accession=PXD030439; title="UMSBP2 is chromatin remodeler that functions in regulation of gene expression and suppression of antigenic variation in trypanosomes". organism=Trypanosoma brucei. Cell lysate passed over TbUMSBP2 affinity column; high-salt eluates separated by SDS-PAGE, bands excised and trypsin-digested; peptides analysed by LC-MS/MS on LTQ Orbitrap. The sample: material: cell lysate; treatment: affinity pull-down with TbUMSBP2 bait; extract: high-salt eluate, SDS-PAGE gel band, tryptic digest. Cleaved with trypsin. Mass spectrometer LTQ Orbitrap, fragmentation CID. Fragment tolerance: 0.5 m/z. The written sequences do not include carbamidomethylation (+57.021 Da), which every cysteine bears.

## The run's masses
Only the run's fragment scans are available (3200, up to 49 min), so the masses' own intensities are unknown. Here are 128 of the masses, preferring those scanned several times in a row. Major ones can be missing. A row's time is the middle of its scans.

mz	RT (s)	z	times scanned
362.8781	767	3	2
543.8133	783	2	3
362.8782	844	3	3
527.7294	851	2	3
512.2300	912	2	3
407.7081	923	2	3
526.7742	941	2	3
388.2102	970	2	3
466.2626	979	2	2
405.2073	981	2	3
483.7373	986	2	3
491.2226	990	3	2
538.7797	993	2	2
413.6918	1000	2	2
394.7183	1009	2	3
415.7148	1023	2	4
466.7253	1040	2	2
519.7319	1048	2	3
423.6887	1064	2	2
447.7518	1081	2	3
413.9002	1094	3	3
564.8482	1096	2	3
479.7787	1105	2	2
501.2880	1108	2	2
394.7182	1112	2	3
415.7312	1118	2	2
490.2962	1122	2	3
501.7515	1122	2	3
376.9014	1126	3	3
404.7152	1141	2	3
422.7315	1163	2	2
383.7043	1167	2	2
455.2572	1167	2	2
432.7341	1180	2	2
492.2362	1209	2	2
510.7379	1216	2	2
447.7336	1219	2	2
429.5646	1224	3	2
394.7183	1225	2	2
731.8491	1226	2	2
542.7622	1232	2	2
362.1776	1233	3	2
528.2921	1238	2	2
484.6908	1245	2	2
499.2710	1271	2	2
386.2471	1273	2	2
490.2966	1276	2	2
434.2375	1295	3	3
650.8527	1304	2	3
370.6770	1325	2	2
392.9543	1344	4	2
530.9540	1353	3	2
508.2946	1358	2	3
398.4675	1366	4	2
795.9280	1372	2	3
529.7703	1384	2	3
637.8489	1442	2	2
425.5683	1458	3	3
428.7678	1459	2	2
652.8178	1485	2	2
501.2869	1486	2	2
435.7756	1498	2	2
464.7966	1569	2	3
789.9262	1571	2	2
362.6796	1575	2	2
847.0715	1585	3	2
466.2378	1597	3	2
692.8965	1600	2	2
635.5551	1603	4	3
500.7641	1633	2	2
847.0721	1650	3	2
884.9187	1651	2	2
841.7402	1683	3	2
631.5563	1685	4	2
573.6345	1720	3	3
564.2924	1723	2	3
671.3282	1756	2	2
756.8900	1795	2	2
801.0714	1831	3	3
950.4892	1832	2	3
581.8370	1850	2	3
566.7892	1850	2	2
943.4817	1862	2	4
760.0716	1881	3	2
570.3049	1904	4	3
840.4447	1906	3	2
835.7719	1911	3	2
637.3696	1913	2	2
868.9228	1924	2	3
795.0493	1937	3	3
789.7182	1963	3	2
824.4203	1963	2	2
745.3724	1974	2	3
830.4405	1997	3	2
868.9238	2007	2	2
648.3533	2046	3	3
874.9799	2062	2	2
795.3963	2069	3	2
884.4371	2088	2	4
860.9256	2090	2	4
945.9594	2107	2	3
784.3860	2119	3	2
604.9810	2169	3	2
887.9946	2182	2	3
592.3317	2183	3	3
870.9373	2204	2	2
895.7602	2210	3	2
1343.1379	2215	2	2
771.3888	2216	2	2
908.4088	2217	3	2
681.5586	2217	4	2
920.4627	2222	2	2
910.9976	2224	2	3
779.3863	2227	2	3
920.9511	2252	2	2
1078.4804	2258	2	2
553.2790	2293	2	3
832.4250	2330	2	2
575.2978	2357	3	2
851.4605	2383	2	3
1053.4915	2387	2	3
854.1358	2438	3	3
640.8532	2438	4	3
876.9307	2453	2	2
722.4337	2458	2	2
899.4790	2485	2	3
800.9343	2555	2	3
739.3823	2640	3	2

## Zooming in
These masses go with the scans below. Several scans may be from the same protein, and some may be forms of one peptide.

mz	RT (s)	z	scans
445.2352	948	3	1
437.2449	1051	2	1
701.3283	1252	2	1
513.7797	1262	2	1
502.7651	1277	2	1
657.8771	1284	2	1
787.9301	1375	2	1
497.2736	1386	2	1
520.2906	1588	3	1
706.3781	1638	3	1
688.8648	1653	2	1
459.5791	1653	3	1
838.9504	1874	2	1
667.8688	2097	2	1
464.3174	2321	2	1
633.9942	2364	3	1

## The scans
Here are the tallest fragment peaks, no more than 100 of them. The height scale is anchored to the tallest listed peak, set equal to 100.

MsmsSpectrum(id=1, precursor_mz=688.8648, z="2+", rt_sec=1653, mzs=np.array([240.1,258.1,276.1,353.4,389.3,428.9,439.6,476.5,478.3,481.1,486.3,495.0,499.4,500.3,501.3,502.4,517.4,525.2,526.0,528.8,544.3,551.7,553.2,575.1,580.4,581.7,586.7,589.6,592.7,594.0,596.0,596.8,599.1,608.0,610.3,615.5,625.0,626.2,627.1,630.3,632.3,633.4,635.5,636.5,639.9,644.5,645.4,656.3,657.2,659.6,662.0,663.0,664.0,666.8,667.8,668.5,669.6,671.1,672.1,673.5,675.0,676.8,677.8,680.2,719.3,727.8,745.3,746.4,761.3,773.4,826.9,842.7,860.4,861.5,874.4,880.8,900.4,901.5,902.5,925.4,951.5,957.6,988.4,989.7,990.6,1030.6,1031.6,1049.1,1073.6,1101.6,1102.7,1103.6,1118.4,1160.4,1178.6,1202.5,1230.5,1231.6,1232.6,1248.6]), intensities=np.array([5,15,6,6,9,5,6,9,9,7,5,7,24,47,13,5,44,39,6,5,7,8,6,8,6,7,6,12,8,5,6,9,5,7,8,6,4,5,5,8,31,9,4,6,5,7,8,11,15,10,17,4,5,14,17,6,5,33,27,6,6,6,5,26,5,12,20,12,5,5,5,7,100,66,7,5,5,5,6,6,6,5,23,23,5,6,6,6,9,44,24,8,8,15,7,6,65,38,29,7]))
First choice: AQEFRIDQLEK (99%)
Source protein: Uncharacterized protein (Tb06.30P15.360, Q586H9)
Peak labels:
y2-H2O: 258.1
y2: 276.1
y3: 389.3
y4: 517.4
y8^2: 525.2
y9^2: 589.6
y5: 632.3
y5 iso1: 633.4
precursor-H2O^2: 680.2
y6 or b6: 745.3
b7: 860.4
b7 iso1: 861.5
b8: 988.4
y8-H2O: 1030.6
b9: 1101.6
b9 iso1: 1102.7
b10: 1230.5
b10 iso1: 1231.6

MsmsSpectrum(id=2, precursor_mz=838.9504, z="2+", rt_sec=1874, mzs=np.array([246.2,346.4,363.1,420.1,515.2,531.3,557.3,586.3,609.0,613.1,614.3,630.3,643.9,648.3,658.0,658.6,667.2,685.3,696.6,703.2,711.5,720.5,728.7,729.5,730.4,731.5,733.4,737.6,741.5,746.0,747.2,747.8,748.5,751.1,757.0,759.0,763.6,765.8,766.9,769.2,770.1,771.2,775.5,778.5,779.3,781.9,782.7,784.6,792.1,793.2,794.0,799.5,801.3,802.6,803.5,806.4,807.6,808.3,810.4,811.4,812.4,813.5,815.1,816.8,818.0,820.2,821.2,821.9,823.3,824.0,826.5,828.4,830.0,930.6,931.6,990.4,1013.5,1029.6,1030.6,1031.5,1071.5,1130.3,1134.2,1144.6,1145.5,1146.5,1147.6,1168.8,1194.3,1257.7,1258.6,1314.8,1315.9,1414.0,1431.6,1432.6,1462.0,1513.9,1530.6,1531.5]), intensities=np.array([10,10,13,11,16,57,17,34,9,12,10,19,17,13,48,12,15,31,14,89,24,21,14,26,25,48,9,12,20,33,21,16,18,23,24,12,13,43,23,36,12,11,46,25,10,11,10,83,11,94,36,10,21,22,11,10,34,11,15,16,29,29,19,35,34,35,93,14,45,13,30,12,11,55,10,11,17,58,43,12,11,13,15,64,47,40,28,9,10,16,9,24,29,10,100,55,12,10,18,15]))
First choice: NTFGIDVVKGDVADVK (99%)
Source protein: CCT-beta (Tb11.42.0003, Q386W9)
Peak labels:
y2: 246.2
b3: 363.1
b4: 420.1
b5-H2O or y10^2: 515.2
y5: 531.3
b6-H2O: 630.3
b6: 648.3
y13^2: 658.0
y7: 703.2
y14^2: 731.5
y15^2: 781.9
y8-H2O: 813.5
b8-H2O: 828.4
precursor-H2O^2: 830.0
y9: 930.6
y9 iso1: 931.6
b10-H2O: 1013.5
y10: 1029.6
y10 iso1: 1030.6
y11: 1144.6
y11 iso1: 1145.5
y12: 1257.7
y12 iso1: 1258.6
y13: 1314.8
b14: 1431.6
b14 iso1: 1432.6

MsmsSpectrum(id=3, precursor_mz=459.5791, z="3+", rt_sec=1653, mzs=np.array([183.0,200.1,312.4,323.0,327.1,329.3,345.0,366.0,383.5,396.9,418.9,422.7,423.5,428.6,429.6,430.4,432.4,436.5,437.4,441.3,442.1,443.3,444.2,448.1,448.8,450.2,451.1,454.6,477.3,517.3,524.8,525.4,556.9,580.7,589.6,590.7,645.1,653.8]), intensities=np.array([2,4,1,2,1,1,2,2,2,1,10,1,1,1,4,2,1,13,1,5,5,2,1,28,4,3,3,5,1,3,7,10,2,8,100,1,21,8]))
Same neutral mass as scan 1, at another charge and at about the same time. Shared peaks include that scan's y4, y8^2 and y9^2.
First choice: AQEFRIDQLEK (99%)
Source protein: Uncharacterized protein (Tb06.30P15.360, Q586H9)
Peak labels:
b2-NH3: 183.0
b2: 200.1
a4: 448.1
y7^2: 451.1
y4: 517.3
y8^2: 524.8
y9-H2O^2 or y9-NH3^2: 580.7
y9^2: 589.6

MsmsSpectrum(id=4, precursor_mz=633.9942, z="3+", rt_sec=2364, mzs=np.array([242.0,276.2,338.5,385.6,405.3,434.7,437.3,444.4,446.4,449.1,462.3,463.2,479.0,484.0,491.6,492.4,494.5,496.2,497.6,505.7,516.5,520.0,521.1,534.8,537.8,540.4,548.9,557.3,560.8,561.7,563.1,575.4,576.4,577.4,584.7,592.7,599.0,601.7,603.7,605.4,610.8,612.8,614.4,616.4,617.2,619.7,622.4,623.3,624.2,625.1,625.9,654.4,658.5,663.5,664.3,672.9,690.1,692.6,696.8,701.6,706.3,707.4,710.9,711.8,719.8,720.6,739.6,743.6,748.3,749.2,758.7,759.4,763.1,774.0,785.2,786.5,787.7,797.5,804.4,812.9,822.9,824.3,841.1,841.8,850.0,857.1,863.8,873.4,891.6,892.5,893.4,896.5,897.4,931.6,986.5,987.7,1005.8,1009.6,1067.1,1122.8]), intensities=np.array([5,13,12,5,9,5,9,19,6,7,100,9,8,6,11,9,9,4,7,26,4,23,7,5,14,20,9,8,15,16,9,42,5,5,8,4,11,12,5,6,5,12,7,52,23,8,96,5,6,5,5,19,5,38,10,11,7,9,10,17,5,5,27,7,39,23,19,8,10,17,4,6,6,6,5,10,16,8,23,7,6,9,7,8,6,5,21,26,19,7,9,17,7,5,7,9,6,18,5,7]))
First choice: SIHDALCVISQTIGETR (99%)
Source protein: CCT-beta (Tb11.42.0003, Q386W9)
Peak labels:
y2: 276.2
y3: 405.3
y8^2: 446.4
y4: 462.3
y4 iso1: 463.2
b10^2: 548.9
y5: 575.4
y5 iso1: 576.4
b11^2: 612.8
b12-H2O^2: 654.4
y6-H2O: 658.5
b12^2: 663.5
b13-H2O^2: 710.9
b13^2: 719.8
b14-H2O^2: 739.6
y7-H2O: 786.5
b7: 797.5
y7: 804.4
b16^2: 863.8
y8: 891.6
y8 iso1: 892.5
b8: 896.5
b8 iso1: 897.4
b9: 1009.6

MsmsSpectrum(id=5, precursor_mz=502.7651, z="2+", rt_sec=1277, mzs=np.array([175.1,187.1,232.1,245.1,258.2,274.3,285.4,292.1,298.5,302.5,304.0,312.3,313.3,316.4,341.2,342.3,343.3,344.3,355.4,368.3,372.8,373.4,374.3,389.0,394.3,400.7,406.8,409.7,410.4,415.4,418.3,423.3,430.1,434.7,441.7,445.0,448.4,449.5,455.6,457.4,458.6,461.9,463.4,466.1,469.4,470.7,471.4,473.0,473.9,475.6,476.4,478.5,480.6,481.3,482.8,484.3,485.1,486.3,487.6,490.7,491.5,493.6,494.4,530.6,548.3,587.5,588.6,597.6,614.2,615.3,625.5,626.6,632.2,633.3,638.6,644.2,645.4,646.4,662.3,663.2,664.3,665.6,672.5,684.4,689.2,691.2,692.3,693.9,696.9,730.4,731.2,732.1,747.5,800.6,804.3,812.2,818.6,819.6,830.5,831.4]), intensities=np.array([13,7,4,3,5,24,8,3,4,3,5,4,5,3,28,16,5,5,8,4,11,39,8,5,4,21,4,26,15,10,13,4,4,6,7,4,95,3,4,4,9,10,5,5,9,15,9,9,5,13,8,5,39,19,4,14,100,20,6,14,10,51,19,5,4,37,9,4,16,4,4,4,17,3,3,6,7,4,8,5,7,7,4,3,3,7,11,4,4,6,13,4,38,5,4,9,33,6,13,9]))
First choice: GEACTIVVR (99%)
Source protein: CCT-beta (Tb11.42.0003, Q386W9)
Peak labels:
y1: 175.1
b2: 187.1
b3: 258.2
y2: 274.3
y3-H2O: 355.4
y3: 373.4
y3 iso1: 374.3
b4: 418.3
y4-NH3: 469.4
y4: 486.3
precursor-H2O^2: 493.6
y5: 587.5
y5 iso1: 588.6
y6: 747.5
y7-H2O: 800.6
y7: 818.6
y7 iso1: 819.6
b8: 830.5

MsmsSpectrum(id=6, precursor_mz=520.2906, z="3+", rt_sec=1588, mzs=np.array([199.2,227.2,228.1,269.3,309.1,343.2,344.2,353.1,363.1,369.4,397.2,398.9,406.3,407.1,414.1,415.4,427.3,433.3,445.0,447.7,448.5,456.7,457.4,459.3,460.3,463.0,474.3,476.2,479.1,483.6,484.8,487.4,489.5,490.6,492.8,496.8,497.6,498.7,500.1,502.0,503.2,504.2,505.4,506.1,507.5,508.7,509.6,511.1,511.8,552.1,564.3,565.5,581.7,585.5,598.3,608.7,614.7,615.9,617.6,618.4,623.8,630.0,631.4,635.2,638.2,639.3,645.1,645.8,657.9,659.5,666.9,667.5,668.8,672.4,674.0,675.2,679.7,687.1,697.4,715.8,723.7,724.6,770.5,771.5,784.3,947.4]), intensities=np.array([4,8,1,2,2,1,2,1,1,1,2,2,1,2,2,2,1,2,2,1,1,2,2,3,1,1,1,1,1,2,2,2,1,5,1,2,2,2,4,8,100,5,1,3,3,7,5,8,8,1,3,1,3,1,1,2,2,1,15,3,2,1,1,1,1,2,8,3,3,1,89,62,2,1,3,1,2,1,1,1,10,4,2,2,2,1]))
First choice: ILVANTPMDTDKIK (99%)
Source protein: CCT-beta (Tb11.42.0003, Q386W9)
Peak labels:
b2: 227.2
b4: 397.2
y4: 503.2
y4 iso1: 504.2
b5: 511.1
y10^2: 581.7
y11^2: 617.6
y12^2: 666.9
y13^2: 723.7

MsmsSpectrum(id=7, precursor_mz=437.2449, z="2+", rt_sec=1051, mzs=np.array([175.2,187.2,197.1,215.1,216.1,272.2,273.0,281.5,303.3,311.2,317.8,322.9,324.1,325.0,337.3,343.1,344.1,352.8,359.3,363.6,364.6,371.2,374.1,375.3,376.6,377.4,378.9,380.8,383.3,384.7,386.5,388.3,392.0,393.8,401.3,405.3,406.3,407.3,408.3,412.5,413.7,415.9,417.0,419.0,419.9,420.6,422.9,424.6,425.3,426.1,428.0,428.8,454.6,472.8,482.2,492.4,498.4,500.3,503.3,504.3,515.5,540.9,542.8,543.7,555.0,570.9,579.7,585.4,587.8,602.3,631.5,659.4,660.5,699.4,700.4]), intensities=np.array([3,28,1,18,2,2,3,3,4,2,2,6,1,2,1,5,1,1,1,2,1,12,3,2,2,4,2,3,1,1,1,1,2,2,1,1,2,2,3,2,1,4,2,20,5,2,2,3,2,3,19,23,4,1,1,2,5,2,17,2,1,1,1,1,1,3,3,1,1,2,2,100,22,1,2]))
First choice: TIGVEAQR (99%)
Source protein: Uncharacterized protein (Tb06.30P15.360, Q586H9)
Peak labels:
y1: 175.2
a2: 187.2
b2: 215.1
b3: 272.2
y2: 303.3
b4: 371.2
y3: 374.1
precursor-H2O^2: 428.0
y4: 503.3
y4 iso1: 504.3
y5: 602.3
y6: 659.4
y6 iso1: 660.5

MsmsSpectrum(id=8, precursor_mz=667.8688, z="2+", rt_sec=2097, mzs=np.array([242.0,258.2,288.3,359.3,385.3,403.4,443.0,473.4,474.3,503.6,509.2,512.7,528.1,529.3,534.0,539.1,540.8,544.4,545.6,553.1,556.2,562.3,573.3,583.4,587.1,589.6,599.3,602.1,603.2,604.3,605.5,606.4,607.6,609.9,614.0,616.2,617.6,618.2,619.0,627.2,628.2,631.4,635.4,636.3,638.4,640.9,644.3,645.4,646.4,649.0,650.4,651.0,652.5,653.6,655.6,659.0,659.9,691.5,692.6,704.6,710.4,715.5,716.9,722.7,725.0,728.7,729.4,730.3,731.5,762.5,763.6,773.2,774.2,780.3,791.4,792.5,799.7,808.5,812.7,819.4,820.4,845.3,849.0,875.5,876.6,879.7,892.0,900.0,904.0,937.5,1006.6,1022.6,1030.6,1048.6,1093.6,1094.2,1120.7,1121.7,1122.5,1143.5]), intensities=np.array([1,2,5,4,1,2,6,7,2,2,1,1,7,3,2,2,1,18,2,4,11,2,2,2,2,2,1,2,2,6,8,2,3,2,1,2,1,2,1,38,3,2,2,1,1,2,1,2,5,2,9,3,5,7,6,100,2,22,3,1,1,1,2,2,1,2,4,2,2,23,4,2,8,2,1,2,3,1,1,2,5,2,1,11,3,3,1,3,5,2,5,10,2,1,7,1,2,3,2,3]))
First choice: QLAM[Oxidation]IAFANALR (99%)
Source protein: CCT-beta (Tb11.42.0003, Q386W9)
Peak labels:
y2: 288.3
y3: 359.3
y4: 473.4
y4 iso1: 474.3
y5: 544.4
b5-NH3: 556.2
b6-NH3: 627.2
b6-NH3 iso1: 628.2
precursor-H2O^2: 659.0
y6: 691.5
y6 iso1: 692.6
y7: 762.5
y8: 875.5
y8 iso1: 876.6
y9: 1022.6
b10-NH3: 1030.6
y10: 1093.6
b11-NH3: 1143.5

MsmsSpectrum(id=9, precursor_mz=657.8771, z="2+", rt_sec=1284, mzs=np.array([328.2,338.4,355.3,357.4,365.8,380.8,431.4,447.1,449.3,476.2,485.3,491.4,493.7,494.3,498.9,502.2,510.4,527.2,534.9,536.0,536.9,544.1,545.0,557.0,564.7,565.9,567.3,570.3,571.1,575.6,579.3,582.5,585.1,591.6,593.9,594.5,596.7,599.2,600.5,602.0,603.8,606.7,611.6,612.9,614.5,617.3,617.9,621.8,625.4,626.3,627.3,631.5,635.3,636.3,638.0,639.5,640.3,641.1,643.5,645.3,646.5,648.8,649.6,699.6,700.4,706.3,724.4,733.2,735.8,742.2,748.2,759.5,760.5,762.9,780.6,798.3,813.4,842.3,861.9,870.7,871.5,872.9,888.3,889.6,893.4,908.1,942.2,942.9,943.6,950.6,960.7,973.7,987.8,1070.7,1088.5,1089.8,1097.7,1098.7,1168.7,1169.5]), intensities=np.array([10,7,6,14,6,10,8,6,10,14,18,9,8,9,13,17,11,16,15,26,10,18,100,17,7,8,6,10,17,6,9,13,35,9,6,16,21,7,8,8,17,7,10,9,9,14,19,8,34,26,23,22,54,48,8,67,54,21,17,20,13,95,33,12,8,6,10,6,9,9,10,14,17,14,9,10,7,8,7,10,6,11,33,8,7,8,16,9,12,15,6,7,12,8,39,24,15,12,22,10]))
First choice: IITVEKEHFAK (99%)
Source protein: CCT-beta (Tb11.42.0003, Q386W9)
Peak labels:
b3: 328.2
y4-NH3 or y8-H2O^2: 485.3
y4: 502.2
y9^2: 545.0
b10^2: 585.1
y5: 631.5
precursor-H2O^2: 648.8
y6: 759.5
b7: 813.4
y7: 888.3
b8: 950.6
y9: 1088.5
b9: 1097.7
b9 iso1: 1098.7
b10: 1168.7
b10 iso1: 1169.5

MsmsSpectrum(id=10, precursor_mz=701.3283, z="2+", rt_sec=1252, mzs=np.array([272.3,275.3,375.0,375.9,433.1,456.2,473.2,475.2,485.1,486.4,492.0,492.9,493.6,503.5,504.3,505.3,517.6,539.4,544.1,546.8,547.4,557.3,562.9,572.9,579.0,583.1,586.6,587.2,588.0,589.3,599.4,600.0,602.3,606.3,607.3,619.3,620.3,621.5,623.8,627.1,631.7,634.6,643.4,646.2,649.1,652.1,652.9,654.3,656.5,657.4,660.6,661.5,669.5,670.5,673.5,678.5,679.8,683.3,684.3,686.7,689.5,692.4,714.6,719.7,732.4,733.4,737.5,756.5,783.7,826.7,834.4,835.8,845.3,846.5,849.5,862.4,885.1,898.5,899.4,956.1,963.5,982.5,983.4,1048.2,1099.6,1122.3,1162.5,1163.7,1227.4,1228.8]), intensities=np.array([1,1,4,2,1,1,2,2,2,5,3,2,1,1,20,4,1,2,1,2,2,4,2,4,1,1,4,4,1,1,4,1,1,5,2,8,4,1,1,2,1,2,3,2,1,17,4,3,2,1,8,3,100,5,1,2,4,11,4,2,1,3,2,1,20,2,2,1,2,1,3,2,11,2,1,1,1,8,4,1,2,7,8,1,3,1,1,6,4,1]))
First choice: GM[Oxidation]SQHILDEAER (99%)
Source protein: CCT-beta (Tb11.42.0003, Q386W9)
Peak labels:
y8^2: 492.0
y4: 504.3
y4 iso1: 505.3
b5: 557.3
y10^2: 599.4
y5: 619.3
y5 iso1: 620.3
precursor-H2O^2: 692.4
y6: 732.4
y6 iso1: 733.4
y7: 845.3
y7 iso1: 846.5
b8: 898.5
b8 iso1: 899.4
y8: 982.5

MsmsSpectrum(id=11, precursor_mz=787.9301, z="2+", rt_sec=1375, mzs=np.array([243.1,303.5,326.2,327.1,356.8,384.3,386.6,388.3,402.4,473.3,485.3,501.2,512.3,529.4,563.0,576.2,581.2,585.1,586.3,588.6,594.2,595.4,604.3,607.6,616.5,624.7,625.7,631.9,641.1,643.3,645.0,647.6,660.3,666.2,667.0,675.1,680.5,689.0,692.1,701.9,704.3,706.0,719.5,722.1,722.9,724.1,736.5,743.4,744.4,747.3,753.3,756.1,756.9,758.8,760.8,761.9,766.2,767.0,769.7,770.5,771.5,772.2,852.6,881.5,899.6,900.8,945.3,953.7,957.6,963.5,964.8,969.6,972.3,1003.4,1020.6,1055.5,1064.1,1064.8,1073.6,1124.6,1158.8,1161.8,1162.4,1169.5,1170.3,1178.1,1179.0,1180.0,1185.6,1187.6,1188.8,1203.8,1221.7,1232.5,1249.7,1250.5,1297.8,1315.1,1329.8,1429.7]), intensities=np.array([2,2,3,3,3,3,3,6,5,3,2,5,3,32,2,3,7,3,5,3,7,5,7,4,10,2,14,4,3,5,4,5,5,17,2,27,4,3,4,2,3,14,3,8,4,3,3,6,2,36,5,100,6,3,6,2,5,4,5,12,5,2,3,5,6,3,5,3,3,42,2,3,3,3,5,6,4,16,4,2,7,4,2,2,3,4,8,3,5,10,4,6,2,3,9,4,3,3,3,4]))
First choice: ILVANTPM[Oxidation]DTDKIK (99%)
Source protein: CCT-beta (Tb11.42.0003, Q386W9)
Peak labels:
b3: 326.2
y3: 388.3
y4-H2O: 485.3
y5: 604.3
y11-H2O^2: 616.5
y11^2: 625.7
y12-H2O^2: 666.2
y12^2: 675.1
b13-H2O^2: 706.0
y6: 719.5
y8: 963.5
b10-NH3: 1055.5
y9: 1064.8
b11: 1187.6
b11 iso1: 1188.8
y11: 1249.7
b12-H2O: 1297.8

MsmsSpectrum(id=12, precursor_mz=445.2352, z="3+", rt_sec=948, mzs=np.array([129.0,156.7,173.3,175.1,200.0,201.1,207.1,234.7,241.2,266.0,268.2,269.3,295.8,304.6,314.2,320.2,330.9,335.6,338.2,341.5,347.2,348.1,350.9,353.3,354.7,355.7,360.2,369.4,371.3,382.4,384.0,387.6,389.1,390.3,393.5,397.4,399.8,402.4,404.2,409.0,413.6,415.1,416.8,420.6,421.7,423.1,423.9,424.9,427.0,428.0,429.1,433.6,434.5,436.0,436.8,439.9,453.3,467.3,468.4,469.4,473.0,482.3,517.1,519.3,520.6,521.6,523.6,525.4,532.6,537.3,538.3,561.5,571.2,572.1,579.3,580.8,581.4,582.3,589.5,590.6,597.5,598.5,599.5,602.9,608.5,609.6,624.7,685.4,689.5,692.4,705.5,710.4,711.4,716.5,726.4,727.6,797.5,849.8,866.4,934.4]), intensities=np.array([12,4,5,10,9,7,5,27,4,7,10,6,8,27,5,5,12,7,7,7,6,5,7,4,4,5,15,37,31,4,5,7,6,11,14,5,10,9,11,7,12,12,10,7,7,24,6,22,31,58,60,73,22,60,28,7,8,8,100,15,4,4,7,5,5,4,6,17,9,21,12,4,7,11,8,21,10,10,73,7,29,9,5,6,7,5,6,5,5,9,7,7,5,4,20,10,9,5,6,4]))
First choice: GVKDHAEEPPVR (99%)
Source protein: RRM domain-containing protein (Tb10.61.3120, Q388L9)
Peak labels:
y1: 175.1
y4^2: 234.7
b3-NH3: 268.2
b6-H2O^2: 295.8
b6^2: 304.6
y3-H2O: 353.3
b7-H2O^2: 360.2
b7^2: 369.4
y3: 371.3
y7-H2O^2: 390.3
y10^3: 393.5
b8-H2O^2: 424.9
b8^2: 433.6
y4: 468.4
y4 iso1: 469.4
b9^2: 482.3
b5-H2O: 519.3
y9^2: 525.4
b5: 537.3
y10^2: 589.5
y5: 597.5
y5 iso1: 598.5
y6: 726.4
y7: 797.5
b8: 866.4

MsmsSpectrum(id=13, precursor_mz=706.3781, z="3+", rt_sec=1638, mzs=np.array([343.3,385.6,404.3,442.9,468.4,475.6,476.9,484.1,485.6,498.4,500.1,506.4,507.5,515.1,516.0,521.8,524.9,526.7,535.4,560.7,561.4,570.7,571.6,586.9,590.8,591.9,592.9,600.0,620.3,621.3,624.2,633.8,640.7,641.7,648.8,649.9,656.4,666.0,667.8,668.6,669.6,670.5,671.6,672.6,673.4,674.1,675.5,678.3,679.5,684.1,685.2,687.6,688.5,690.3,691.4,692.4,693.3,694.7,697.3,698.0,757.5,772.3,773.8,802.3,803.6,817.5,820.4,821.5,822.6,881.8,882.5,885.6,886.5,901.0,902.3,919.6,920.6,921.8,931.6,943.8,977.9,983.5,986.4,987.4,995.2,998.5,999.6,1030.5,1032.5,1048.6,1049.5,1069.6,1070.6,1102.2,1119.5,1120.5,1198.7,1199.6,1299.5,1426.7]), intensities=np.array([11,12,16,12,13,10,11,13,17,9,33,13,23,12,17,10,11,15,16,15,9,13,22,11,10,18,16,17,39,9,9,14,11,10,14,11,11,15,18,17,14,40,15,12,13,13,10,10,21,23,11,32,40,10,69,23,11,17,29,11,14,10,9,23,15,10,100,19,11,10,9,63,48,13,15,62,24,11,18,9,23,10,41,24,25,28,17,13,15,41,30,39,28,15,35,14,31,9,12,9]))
First choice: VRVESVSQLAEVEASEKEK (99%)
Source protein: CCT-beta (Tb11.42.0003, Q386W9)
Peak labels:
y3: 404.3
b9^2: 500.1
y9^2: 524.9
b10^2: 535.4
y10^2: 560.7
b11^2: 600.0
y5: 620.3
y5 iso1: 621.3
b6: 670.5
b6 iso1: 671.6
y6-H2O or y18^3: 673.4
y6: 691.4
y6 iso1: 692.4
b7: 757.5
y15^2: 817.5
y7: 820.4
y7 iso1: 821.5
b8: 885.6
y8: 919.6
y8 iso1: 920.6
y17^2: 931.6
b18^2: 986.4
b9: 998.5
b9 iso1: 999.6
y9: 1048.6
y9 iso1: 1049.5
b10: 1069.6
b10 iso1: 1070.6
y10: 1119.5
y10 iso1: 1120.5
b11: 1198.7
b11 iso1: 1199.6
b13: 1426.7

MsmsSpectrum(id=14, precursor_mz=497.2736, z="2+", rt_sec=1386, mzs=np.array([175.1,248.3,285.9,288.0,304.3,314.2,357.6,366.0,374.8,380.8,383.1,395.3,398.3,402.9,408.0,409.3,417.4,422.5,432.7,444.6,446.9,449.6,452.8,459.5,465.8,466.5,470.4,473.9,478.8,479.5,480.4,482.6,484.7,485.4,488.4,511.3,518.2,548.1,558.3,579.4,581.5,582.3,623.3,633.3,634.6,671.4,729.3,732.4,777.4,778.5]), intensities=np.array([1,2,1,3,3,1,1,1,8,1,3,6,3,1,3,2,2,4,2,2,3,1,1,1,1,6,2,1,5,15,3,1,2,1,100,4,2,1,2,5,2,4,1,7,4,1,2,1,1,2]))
First choice: QSAQLAFTK (99%)
Source protein: Ribosomal protein L3, putative (Tb04.2L9.1330, Q581Q2)
Peak labels:
y2: 248.3
y3: 395.3
b4-NH3: 398.3
y4: 466.5
precursor-H2O^2: 488.4
b5-NH3: 511.3
y5: 579.4
b6-NH3: 582.3

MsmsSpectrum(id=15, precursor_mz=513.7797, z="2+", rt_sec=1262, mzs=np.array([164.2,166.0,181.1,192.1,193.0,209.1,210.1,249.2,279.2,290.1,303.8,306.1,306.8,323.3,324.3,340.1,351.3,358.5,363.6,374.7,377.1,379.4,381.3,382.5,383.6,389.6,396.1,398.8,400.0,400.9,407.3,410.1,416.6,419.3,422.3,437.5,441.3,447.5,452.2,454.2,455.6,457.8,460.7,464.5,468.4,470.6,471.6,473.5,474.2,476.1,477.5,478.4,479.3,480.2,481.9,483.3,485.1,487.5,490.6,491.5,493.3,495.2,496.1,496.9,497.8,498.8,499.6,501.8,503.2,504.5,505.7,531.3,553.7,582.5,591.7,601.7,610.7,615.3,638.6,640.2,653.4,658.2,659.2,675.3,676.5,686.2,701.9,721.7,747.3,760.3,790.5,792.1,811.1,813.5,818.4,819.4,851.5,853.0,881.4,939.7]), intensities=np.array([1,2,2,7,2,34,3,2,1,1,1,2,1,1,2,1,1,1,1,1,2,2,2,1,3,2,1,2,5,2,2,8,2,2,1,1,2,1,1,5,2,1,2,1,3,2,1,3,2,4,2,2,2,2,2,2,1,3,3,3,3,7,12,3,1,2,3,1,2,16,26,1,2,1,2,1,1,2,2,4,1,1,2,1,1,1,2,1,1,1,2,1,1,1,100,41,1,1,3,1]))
First choice: not identified

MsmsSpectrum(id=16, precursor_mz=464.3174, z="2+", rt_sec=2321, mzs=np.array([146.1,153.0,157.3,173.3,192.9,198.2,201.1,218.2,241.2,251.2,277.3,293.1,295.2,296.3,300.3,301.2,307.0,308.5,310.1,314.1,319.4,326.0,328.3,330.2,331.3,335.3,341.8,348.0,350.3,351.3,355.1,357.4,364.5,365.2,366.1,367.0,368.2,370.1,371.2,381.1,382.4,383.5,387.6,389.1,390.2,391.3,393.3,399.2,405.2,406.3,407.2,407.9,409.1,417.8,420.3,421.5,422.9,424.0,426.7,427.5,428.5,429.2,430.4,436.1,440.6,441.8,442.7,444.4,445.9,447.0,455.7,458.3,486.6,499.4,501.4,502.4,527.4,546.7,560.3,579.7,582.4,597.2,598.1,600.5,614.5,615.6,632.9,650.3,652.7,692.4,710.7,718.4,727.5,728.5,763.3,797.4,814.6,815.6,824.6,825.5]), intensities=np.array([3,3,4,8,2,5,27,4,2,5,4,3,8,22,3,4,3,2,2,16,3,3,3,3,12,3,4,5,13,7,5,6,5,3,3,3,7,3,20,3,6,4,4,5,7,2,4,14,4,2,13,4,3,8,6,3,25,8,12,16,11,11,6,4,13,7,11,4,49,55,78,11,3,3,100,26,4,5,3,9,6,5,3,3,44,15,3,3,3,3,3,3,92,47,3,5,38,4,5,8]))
First choice: ISLLGIIAK (99%)
Source protein: Uncharacterized protein (Tb06.30P15.360, Q586H9)
Peak labels:
b2: 201.1
y2: 218.2
b3-H2O: 296.3
b3: 314.1
y3: 331.3
y4: 444.4
precursor-H2O^2: 455.7
y5: 501.4
y5 iso1: 502.4
y6: 614.5
y6 iso1: 615.6
b7-H2O: 692.4
y7: 727.5
y7 iso1: 728.5
y8: 814.6
y8 iso1: 815.6

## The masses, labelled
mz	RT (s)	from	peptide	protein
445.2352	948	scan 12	GVKDHAEEPPVR	RRM domain-containing protein (Q388L9)
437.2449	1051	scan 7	TIGVEAQR	Tb06.30P15.360
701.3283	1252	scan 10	GM[Oxidation]SQHILDEAER	CCT-beta (Q386W9)
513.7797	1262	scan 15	unassigned	-
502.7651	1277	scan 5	GEACTIVVR	CCT-beta (Q386W9)
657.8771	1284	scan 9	IITVEKEHFAK	CCT-beta (Q386W9)
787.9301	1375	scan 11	ILVANTPM[Oxidation]DTDKIK	CCT-beta (Q386W9)
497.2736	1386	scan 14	QSAQLAFTK	Ribosomal protein L3, putative (Q581Q2)
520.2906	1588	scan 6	ILVANTPMDTDKIK	CCT-beta (Q386W9)
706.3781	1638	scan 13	VRVESVSQLAEVEASEKEK	CCT-beta (Q386W9)
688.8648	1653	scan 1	AQEFRIDQLEK	Tb06.30P15.360
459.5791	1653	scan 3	AQEFRIDQLEK	Tb06.30P15.360
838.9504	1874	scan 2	NTFGIDVVKGDVADVK	CCT-beta (Q386W9)
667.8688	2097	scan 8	QLAM[Oxidation]IAFANALR	CCT-beta (Q386W9)
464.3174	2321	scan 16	ISLLGIIAK	Tb06.30P15.360
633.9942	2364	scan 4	SIHDALCVISQTIGETR	CCT-beta (Q386W9)

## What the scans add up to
- Scans 1, 3, 7 and 16: 3 peptides of Uncharacterized protein (Tb06.30P15.360, Q586H9). These scans cover residues 106-113, 284-294 and 368-376 of its 454 residues.
- Scans 2, 4, 5, 6, 8, 9, 10, 11 and 13: 8 peptides of CCT-beta (Tb11.42.0003, Q386W9). These scans cover residues 170-180, 236-249, 255-273, 367-404, 432-443 and 473-488 of its 529 residues.